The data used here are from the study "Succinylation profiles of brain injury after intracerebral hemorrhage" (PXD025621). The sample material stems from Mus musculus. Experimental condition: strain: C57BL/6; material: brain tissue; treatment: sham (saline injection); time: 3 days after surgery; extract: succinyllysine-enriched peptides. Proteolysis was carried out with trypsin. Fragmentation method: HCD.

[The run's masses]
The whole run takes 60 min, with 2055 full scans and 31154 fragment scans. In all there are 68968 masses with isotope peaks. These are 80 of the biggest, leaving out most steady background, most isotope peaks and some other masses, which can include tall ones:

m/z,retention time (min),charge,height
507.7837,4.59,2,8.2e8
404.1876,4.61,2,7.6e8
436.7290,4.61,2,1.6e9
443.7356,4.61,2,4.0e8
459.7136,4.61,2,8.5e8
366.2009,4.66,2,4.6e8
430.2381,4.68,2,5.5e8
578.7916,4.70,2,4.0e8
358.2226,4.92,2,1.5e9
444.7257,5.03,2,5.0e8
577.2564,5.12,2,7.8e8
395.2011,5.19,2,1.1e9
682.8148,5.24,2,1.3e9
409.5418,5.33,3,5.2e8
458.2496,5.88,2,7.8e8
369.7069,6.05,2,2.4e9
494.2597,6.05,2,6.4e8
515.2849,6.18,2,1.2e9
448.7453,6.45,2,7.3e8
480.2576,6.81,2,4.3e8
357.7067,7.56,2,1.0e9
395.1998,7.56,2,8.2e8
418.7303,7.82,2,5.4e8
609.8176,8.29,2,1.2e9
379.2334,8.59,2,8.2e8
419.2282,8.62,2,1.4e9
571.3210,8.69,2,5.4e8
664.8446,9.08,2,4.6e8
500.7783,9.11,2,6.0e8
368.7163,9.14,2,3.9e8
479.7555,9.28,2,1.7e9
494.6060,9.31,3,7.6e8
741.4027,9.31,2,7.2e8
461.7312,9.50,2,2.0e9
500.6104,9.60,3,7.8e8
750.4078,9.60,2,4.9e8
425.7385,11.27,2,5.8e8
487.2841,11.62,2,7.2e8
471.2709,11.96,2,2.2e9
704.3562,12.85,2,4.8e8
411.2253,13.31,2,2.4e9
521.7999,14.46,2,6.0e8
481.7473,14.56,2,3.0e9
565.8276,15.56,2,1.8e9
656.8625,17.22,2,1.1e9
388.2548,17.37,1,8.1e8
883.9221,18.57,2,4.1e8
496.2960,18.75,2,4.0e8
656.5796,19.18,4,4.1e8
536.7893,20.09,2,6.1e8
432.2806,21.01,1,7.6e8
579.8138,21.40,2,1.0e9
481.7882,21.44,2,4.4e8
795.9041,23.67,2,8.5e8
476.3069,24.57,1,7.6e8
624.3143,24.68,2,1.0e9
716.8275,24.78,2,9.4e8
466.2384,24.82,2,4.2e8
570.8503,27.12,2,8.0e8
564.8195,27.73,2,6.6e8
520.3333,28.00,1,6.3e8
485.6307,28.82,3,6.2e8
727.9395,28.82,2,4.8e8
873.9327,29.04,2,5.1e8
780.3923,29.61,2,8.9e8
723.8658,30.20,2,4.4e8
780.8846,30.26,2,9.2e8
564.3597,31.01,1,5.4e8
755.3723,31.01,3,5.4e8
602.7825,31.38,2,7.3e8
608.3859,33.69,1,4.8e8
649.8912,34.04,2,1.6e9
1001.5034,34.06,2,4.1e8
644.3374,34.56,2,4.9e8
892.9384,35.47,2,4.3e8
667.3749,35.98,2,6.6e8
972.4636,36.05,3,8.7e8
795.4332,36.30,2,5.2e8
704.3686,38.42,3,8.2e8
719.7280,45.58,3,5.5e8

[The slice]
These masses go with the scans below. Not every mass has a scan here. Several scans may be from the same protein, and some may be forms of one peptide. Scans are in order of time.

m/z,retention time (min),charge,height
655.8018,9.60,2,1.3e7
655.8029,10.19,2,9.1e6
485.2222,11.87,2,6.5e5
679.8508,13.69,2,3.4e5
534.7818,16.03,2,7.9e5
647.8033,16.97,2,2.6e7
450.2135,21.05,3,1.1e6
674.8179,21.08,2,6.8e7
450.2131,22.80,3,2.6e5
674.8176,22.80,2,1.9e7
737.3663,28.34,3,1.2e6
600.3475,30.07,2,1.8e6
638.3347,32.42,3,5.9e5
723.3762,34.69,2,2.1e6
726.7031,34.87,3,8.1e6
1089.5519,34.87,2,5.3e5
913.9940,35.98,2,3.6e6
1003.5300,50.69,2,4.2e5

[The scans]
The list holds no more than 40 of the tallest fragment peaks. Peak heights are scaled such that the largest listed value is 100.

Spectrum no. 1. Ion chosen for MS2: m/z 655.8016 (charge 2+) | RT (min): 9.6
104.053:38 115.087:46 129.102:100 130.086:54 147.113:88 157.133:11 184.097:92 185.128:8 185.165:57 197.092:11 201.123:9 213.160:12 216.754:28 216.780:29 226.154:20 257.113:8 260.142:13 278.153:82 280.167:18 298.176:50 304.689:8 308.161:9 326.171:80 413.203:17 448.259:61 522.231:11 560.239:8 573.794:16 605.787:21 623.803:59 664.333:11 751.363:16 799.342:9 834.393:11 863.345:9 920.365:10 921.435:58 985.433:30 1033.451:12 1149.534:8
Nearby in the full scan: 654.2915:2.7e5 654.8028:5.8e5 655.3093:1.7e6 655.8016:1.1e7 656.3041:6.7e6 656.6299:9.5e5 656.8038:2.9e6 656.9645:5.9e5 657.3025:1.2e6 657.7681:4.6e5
Fragment ions:
- y1, 147.11
- y2, 278.15
- y4, 448.26
- y6, 664.33
- y7, 751.36
- y9, 985.43
- b2, 326.17
- b3, 413.20
- b4, 560.24
- b7, 863.35
- b8, 920.37
- b9, 1033.45
- y1-18, 129.10
- y1-17, 130.09
- y2-18, 260.14
- y9-64, 921.44
- b2-18, 308.16
- b7-64, 799.34
- a2, 298.18
- prec-64^2+, 623.80
- Imm-M, 104.05
Likeliest peptide: PK[+100.0160]SM[+15.9949]STDGLMK 90%
Protein: Citrate synthase, mitochondrial (Cs, Q9CZU6)

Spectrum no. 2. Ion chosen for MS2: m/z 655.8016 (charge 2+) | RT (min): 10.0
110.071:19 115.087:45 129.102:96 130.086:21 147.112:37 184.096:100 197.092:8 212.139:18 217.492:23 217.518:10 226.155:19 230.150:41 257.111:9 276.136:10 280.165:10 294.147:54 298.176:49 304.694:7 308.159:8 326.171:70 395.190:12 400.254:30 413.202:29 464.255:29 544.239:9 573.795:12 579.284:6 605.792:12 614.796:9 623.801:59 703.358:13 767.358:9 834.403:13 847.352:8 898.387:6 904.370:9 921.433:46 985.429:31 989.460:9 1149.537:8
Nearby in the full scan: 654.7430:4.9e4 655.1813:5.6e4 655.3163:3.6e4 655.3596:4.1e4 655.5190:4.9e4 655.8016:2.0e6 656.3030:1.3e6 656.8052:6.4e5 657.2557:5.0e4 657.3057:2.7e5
The same precursor as scan 1 and at about the same time. A modification may sit on another residue here, which would move the fragments between the two sites. The peaks in common include scan 1's b2, b3, y1 and y9.
Fragment ions:
- y1, 147.11
- y2, 294.15
- y4, 464.26
- y5, 579.28
- y7, 767.36
- y8, 898.39
- y9, 985.43
- b2, 326.17
- b3, 413.20
- b4, 544.24
- b7, 847.35
- b8, 904.37
- y1-18, 129.10
- y1-17, 130.09
- y2-64, 230.15
- y2-18, 276.14
- y4-64, 400.25
- y7-64, 703.36
- y8-64, 834.40
- y9-64, 921.43
- y10-64, 1149.54
- b2-18, 308.16
- b3-18, 395.19
- a2, 298.18
- prec-64^2+, 623.80
Likeliest peptide: PK[+100.0160]SMSTDGLM[+15.9949]K 90%
Protein: Citrate synthase, mitochondrial (Cs, Q9CZU6)

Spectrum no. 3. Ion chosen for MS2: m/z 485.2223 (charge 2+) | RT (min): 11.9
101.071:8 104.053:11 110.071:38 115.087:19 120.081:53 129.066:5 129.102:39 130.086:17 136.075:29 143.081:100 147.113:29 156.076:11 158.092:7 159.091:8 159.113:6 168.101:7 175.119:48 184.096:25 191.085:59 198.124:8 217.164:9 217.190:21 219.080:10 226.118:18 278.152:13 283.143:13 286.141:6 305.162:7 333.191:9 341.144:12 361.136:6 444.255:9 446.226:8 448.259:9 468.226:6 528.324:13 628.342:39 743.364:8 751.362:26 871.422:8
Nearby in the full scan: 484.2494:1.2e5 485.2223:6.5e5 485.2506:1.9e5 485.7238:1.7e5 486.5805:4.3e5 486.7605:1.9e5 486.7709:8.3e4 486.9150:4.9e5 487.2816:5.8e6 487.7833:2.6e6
Relative to scan 1, this peptide measures about 341.16 Da lighter. Recurring here: scan 1's y1, y2, y4 and y7. Shifted by that mass: that scan's b4 to 219.08 (b2 here).
Fragment ions:
- y1, 147.11
- y2, 278.15
- y4, 448.26
- y7, 751.36
- b2, 219.08
- y1-18, 129.10
- y1-17, 130.09
- a2, 191.09
- int(DGL), 286.14
- int(STDG), 361.14
- Imm-M, 104.05
Likeliest peptide: SMSTDGLMK 98%
Protein: Citrate synthase, mitochondrial (Cs, Q9CZU6)

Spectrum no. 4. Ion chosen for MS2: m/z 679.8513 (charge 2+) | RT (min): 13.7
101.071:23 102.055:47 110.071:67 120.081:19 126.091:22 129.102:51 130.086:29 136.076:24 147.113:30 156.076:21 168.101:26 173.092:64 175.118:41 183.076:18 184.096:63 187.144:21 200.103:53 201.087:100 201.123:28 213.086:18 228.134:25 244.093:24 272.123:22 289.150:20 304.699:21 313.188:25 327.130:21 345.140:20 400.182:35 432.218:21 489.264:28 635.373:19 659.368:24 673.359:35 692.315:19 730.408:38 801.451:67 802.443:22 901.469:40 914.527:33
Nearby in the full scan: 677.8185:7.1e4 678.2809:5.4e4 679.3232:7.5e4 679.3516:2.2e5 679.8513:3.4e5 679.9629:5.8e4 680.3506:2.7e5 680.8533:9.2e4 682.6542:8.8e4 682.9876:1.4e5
Fragment ions:
- y1, 175.12
- y3, 432.22
- y5, 673.36
- y6, 901.47
- b3, 244.09
- b4, 345.14
- b4-18, 327.13
- Imm-Q, 101.07
- Imm-E, 102.06
Likeliest peptide: GGETIK[+100.0160]QLQER 99%
Protein: Far upstream element-binding protein 1 (Fubp1, Q91WJ8) (or a close relative)

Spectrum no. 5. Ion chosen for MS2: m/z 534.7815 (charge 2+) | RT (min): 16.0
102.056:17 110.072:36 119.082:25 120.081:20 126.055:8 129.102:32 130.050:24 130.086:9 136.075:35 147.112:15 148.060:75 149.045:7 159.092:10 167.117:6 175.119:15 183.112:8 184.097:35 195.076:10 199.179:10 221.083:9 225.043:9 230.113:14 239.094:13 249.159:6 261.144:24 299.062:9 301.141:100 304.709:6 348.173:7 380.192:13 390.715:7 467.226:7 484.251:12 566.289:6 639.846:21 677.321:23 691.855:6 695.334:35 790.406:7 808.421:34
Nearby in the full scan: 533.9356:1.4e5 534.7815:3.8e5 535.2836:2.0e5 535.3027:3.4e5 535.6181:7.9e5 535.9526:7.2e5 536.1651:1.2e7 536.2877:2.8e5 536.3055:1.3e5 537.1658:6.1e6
Fragment ions:
- y1, 148.06
- y2, 261.14
- b3, 380.19
- b4, 467.23
- b5, 695.33
- b5^2+, 348.17
- b6, 808.42
- y1-18, 130.05
- b5-18, 677.32
- b6-18, 790.41
- int(HSK[+100.0160]L), 566.29
- Imm-E, 102.06
- Imm-H, 110.07
Likeliest peptide: IEHSK[+100.0160]LLE 85%; alternatively something unlisted 15%
Protein: m-AAA protease-interacting protein 1, mitochondrial (Maip1, Q8BHE8)

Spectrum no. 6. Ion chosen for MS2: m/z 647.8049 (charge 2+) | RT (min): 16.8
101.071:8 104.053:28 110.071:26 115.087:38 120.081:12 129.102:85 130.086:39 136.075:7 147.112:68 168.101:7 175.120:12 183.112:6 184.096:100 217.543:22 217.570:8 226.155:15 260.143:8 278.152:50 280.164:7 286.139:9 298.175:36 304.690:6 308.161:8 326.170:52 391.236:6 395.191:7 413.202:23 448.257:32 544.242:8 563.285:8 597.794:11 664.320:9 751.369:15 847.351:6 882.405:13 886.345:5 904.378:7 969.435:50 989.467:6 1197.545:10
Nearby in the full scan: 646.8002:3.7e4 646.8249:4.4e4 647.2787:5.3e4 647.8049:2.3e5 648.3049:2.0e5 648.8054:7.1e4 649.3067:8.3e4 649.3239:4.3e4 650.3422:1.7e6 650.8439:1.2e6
Against scan 1, this peptide measures about 15.99 Da lighter. Shared peaks include that scan's b2, b3, y1, y2, y4 and y7. Moved by the same mass: scan 1's b4 to 544.24, b7 to 847.35, b8 to 904.38, y9 to 969.44.
Fragment ions:
- y1, 147.11
- y2, 278.15
- y3, 391.24
- y4, 448.26
- y5, 563.29
- y7, 751.37
- y8, 882.41
- y9, 969.44
- y10, 1197.55
- b2, 326.17
- b3, 413.20
- b4, 544.24
- b7, 847.35
- b8, 904.38
- y1-18, 129.10
- y1-17, 130.09
- y2-18, 260.14
- b2-18, 308.16
- b3-18, 395.19
- a2, 298.18
- int(DGL), 286.14
- Imm-M, 104.05
Likeliest peptide: PK[+100.0160]SMSTDGLMK 90%
Protein: Citrate synthase, mitochondrial (Cs, Q9CZU6)

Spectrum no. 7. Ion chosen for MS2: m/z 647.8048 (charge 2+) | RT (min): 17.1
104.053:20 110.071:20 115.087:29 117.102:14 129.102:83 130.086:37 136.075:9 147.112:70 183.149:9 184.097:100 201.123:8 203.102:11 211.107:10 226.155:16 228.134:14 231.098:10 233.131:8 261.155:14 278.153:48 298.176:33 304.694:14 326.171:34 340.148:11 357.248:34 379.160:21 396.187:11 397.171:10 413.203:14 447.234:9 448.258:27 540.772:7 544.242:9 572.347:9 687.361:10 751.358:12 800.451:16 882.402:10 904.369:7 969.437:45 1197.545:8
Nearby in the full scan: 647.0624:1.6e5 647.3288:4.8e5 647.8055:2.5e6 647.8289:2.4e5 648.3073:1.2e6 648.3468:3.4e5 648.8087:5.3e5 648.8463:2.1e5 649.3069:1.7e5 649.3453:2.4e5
Same precursor as scan 6 and at about the same time. Shared peaks include scan 6's b8, y1, y2, y4, y7, y8, y9 and y10.
Fragment ions:
- y1, 147.11
- y2, 278.15
- y4, 448.26
- y7, 751.36
- y8, 882.40
- y9, 969.44
- y10, 1197.55
- b2, 326.17
- b3, 413.20
- b4, 544.24
- b8, 904.37
- y1-18, 129.10
- y1-17, 130.09
- a2, 298.18
- Imm-M, 104.05
Likeliest peptide: PK[+100.0160]SMSTDGLMK 90%
Protein: Citrate synthase, mitochondrial (Cs, Q9CZU6)

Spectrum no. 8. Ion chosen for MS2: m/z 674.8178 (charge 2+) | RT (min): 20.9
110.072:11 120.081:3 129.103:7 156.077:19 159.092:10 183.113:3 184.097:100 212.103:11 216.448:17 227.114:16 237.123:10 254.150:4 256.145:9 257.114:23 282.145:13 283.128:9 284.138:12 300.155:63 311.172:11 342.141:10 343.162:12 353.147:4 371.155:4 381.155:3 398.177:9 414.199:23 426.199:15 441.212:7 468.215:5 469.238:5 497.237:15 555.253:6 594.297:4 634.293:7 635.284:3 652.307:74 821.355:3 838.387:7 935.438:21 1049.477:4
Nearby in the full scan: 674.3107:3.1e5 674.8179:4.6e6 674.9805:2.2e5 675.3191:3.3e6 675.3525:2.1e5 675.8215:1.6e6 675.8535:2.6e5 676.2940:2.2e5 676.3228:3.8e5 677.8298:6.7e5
Fragment ions:
- y1, 156.08
- y2, 227.11
- y3, 342.14
- y4, 441.21
- y5, 555.25
- y6, 652.31
- y7, 838.39
- y8, 935.44
- y9, 1049.48
- b2, 300.16
- b3, 414.20
- y6-18, 634.29
- y6-17, 635.28
- y7-17, 821.36
- b2-18, 282.15
- b2-17, 283.13
- int(NP), 212.10
- int(PW-28), 256.15
- int(PW), 284.14
- int(PNV), 311.17
- int(K[+100.0160]N), 343.16
- int(PNVD), 426.20
- int(PNVDA), 497.24
- Imm-H, 110.07
- Imm-W, 159.09
Likeliest peptide: AK[+100.0160]NPWPNVDAH 90%
Protein: Citrate synthase, mitochondrial (Cs, Q9CZU6)

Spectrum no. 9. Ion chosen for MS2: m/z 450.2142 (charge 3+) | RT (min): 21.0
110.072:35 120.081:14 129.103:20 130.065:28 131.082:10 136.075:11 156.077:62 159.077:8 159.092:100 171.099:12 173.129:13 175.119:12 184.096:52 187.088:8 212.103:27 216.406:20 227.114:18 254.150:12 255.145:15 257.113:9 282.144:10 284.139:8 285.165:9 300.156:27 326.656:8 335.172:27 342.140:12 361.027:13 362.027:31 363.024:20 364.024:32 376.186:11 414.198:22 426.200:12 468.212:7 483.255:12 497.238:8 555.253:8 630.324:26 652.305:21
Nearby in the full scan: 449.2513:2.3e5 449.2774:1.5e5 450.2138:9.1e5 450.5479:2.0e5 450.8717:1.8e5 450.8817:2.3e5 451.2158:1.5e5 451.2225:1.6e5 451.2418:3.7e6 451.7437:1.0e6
The same neutral mass as scan 8, in a different charge state and at about the same time. Recurring here: scan 8's b2, b3, y1, y2, y3, y5 and y6.
Fragment ions:
- y1, 156.08
- y2, 227.11
- y3, 342.14
- y5, 555.25
- y6, 652.31
- y6^2+, 326.66
- b2, 300.16
- b3, 414.20
- y4-18^2+, 212.10
- b2-18, 282.14
- int(PW), 284.14
- int(PNVD), 426.20
- int(PNVDA), 497.24
- Imm-H, 110.07
- Imm-W, 159.09
Likeliest peptide: AK[+100.0160]NPWPNVDAH 90%
Protein: Citrate synthase, mitochondrial (Cs, Q9CZU6)

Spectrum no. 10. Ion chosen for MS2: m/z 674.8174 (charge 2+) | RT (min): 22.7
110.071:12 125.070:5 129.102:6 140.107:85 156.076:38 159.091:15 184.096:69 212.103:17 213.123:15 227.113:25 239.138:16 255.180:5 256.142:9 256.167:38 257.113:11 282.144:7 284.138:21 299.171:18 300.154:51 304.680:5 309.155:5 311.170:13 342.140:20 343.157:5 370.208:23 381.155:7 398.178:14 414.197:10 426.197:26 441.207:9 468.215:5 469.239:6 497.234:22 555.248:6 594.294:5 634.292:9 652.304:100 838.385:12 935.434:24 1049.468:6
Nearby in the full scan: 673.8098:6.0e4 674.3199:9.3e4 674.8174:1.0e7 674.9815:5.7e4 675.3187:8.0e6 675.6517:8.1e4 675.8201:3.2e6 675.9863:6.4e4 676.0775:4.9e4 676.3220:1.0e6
Same neutral mass as scan 9, in a different charge state, but 2 min later. Shared peaks include scan 9's b2, b3, y1, y2, y3, y5 and y6.
Fragment ions:
- y1, 156.08
- y2, 227.11
- y3, 342.14
- y4, 441.21
- y5, 555.25
- y6, 652.30
- y7, 838.39
- y8, 935.43
- y8^2+, 468.22
- y9, 1049.47
- b2, 300.15
- b3, 414.20
- y6-18, 634.29
- b2-18, 282.14
- int(NP), 212.10
- int(PW-28), 256.14
- int(PW), 284.14
- int(PNV), 311.17
- int(NPW), 398.18
- int(PNVD), 426.20
- int(PNVDA), 497.23
- Imm-H, 110.07
- Imm-W, 159.09
Likeliest peptide: AK[+100.0160]NPWPNVDAH 90%
Protein: Citrate synthase, mitochondrial (Cs, Q9CZU6)

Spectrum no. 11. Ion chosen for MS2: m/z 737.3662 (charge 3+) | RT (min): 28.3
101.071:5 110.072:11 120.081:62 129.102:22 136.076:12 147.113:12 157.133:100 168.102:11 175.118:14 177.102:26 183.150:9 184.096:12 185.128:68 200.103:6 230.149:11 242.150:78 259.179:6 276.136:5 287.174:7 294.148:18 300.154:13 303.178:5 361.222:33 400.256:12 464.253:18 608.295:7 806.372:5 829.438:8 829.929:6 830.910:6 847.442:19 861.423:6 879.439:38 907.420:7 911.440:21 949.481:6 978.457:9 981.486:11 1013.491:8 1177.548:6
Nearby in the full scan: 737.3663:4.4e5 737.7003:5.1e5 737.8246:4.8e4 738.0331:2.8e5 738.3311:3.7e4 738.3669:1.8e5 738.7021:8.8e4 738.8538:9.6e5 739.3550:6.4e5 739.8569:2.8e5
Against scan 2, this peptide measures about 899.49 Da heavier. Recurring here: that scan's y1, y2 and y4.
Fragment ions:
- y1, 147.11
- y2, 294.15
- y4, 464.25
- y13^2+, 806.37
- y15^2+, 911.44
- y17^2+, 1013.49
- b2, 185.13
- b3, 242.15
- y1-18, 129.10
- y2-64, 230.15
- y2-18, 276.14
- y4-64, 400.26
- y15-64^2+, 879.44
- y17-64^2+, 981.49
- a2, 157.13
- Imm-F, 120.08
Likeliest peptide: ALGFPLERPK[+100.0160]SM[+15.9949]STDGLM[+15.9949]K 90%
Protein: Citrate synthase, mitochondrial (Cs, Q9CZU6)

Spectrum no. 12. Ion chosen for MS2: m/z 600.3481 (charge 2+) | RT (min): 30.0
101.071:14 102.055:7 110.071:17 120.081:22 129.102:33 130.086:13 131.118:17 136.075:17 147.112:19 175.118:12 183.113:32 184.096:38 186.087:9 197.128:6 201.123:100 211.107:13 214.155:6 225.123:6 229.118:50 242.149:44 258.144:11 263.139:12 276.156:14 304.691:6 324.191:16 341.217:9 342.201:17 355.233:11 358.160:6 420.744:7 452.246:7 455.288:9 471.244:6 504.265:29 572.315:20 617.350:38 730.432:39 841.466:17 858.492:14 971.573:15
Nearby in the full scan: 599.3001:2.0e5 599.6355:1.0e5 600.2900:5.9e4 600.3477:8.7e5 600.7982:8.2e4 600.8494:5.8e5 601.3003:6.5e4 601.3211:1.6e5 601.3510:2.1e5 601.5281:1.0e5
Fragment ions:
- y1, 147.11
- y2, 276.16
- y3, 504.27
- y4, 617.35
- y5, 730.43
- y6, 858.49
- y7, 971.57
- b2, 229.12
- b3, 342.20
- y1-18, 129.10
- y1-17, 130.09
- y2-18, 258.14
- y6-17, 841.47
- y6-18^2+, 420.74
- b2-18, 211.11
- b3-18, 324.19
- b4-18, 452.25
- a1, 102.06
- a2, 201.12
- int(LQ-28), 214.16
- int(LQ), 242.15
- int(VLQ), 341.22
- int(LQI), 355.23
- int(K[+100.0160]E), 358.16
- int(ILK[+100.0160]), 455.29
- int(LK[+100.0160]E), 471.24
- Imm-Q, 101.07
Likeliest peptide: EVLQILK[+100.0160]EK 99%
Protein: m-AAA protease-interacting protein 1, mitochondrial (Maip1, Q8BHE8)

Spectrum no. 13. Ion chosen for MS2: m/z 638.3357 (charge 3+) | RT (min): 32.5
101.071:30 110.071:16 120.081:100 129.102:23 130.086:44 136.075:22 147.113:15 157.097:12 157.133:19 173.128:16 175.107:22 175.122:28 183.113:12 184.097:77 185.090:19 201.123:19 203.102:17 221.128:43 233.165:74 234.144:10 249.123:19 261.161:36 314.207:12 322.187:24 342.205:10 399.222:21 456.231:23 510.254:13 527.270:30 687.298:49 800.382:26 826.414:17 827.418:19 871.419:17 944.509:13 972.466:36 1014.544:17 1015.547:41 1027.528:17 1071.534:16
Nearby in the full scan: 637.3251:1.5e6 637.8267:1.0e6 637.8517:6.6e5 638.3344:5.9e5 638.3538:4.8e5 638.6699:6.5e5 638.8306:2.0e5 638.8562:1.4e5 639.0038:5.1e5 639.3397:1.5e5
Fragment ions:
- y4, 456.23
- y5, 527.27
- y6, 687.30
- y7, 800.38
- y8, 871.42
- y9, 972.47
- y10, 1071.53
- b2, 203.10
- b2-18, 185.09
- a2, 175.11
- int(LVT), 314.21
- int(GLK[+100.0160]), 399.22
- Imm-Q, 101.07
- Imm-H, 110.07
Likeliest peptide: TTQGLK[+100.0160]LVTALC[+57.0215]ASGHR 99%
Protein: Thymidylate kinase (Dtymk, P97930)

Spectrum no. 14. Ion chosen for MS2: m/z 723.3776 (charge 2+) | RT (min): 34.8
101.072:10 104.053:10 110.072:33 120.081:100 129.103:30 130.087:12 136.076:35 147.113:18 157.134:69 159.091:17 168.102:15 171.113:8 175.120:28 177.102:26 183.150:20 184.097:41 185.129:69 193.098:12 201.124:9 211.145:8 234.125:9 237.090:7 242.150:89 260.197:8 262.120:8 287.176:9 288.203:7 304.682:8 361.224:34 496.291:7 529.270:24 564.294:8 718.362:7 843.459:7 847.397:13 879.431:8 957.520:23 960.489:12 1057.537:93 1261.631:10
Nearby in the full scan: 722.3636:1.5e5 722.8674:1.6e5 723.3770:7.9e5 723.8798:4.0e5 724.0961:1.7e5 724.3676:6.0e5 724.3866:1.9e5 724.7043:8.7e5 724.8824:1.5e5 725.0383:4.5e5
Relative to scan 11, this peptide measures about 764.34 Da lighter. The peaks in common include that scan's b2 and b3. Shifted by that mass, divided by the ion's charge: that scan's y15^2+ to 529.27 (y8^2+ here).
Fragment ions:
- y2, 237.09
- y5, 718.36
- y6, 847.40
- y7, 960.49
- y8, 1057.54
- y8^2+, 529.27
- y10, 1261.63
- b2, 185.13
- b3, 242.15
- a2, 157.13
- int(LG), 171.11
- int(PL-28), 183.15
- int(PL), 211.15
- int(PLER), 496.29
- Imm-M, 104.05
- Imm-F, 120.08
Likeliest peptide: ALGFPLERPK[+100.0160]SM 90%
Protein: Citrate synthase, mitochondrial (Cs, Q9CZU6)

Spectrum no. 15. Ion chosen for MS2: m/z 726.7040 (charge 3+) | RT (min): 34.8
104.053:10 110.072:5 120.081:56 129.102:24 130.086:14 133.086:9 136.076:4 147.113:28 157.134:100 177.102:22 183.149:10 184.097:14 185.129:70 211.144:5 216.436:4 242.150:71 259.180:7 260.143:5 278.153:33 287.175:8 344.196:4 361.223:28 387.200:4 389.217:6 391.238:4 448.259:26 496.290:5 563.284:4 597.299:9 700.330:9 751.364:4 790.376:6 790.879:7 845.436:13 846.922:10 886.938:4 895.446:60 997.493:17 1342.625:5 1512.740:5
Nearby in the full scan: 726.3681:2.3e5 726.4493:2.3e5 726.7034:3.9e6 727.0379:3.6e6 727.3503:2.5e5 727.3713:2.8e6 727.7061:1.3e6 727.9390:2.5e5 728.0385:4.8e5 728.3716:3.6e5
Compared with scan 11, this peptide measures about 31.99 Da lighter. The peaks in common include scan 11's b2, b3 and y1. Shifted by that mass, divided by the ion's charge: that scan's y13^2+ to 790.38, y15^2+ to 895.45, y17^2+ to 997.49.
Fragment ions:
- y1, 147.11
- y2, 278.15
- y3, 391.24
- y4, 448.26
- y5, 563.28
- y7, 751.36
- y13^2+, 790.38
- y14^2+, 846.92
- y15^2+, 895.45
- y17^2+, 997.49
- b2, 185.13
- b3, 242.15
- b4, 389.22
- y1-18, 129.10
- y1-17, 130.09
- y2-18, 260.14
- y15-17^2+, 886.94
- a2, 157.13
- a4, 361.22
- int(PL-28), 183.15
- int(PL), 211.14
- int(PLER), 496.29
- Imm-M, 104.05
- Imm-F, 120.08
- y13^2+ M+1, 790.88
Likeliest peptide: ALGFPLERPK[+100.0160]SMSTDGLMK 99%
Protein: Citrate synthase, mitochondrial (Cs, Q9CZU6)

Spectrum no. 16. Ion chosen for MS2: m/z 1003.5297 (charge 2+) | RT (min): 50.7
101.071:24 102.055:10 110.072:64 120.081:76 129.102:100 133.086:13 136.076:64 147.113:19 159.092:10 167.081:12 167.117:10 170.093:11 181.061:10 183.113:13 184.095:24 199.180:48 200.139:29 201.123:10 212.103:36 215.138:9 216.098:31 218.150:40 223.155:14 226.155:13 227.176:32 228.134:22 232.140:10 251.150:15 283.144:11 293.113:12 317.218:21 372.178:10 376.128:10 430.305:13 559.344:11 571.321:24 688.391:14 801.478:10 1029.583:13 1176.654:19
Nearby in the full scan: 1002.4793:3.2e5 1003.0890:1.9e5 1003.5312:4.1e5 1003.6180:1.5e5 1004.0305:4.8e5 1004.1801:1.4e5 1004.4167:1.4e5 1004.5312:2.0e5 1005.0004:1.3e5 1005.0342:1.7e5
Fragment ions:
- y1, 147.11
- y2, 218.15
- y3, 317.22
- y4, 430.31
- y5, 559.34
- y6, 688.39
- y7, 801.48
- y9, 1029.58
- y10, 1176.65
- b2, 227.18
- y1-18, 129.10
- y2-18, 200.14
- y2-17, 201.12
- a2, 199.18
- int(LEE), 372.18
- int(SQC[+57.0215]), 376.13
- Imm-Q, 101.07
- Imm-E, 102.06
- Imm-F, 120.08
Likeliest peptide: LLSQC[+57.0215]K[+100.0160]FDLLEELVAK 99%
Protein: m-AAA protease-interacting protein 1, mitochondrial (Maip1, Q8BHE8)

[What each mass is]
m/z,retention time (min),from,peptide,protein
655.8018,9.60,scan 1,PK[+100.0160]SM[+15.9949]STDGLMK,Cs
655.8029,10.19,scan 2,PK[+100.0160]SMSTDGLM[+15.9949]K,Cs
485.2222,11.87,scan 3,SMSTDGLMK,Cs
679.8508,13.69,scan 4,GGETIK[+100.0160]QLQER,Fubp1 (or a close relative)
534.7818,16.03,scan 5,IEHSK[+100.0160]LLE,Maip1
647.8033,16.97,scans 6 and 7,PK[+100.0160]SMSTDGLMK,Cs
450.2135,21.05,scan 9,AK[+100.0160]NPWPNVDAH,Cs
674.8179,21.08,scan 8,AK[+100.0160]NPWPNVDAH,Cs
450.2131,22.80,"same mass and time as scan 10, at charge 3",AK[+100.0160]NPWPNVDAH,Cs
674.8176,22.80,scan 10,AK[+100.0160]NPWPNVDAH,Cs
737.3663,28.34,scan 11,ALGFPLERPK[+100.0160]SM[+15.9949]STDGLM[+15.9949]K,Cs
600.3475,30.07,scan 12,EVLQILK[+100.0160]EK,Maip1
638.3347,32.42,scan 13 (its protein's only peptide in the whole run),TTQGLK[+100.0160]LVTALC[+57.0215]ASGHR,Dtymk (rests on one peptide)
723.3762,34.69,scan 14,ALGFPLERPK[+100.0160]SM,Cs
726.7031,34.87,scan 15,ALGFPLERPK[+100.0160]SMSTDGLMK,Cs
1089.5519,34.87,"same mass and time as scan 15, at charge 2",ALGFPLERPK[+100.0160]SMSTDGLMK,Cs
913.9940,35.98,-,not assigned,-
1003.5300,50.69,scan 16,LLSQC[+57.0215]K[+100.0160]FDLLEELVAK,Maip1

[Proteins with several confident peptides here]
- Scans 1, 2, 3, 6, 7, 8, 9, 10, 11, 14 and 15: 5 peptides of Citrate synthase, mitochondrial (Cs, Q9CZU6). These scans cover residues 394-404 and 441-459 of its 464 residues.
- Scans 5, 12 and 16: 3 peptides of m-AAA protease-interacting protein 1, mitochondrial (Maip1, Q8BHE8). These scans cover residues 158-182 and 284-291 of its 291 residues.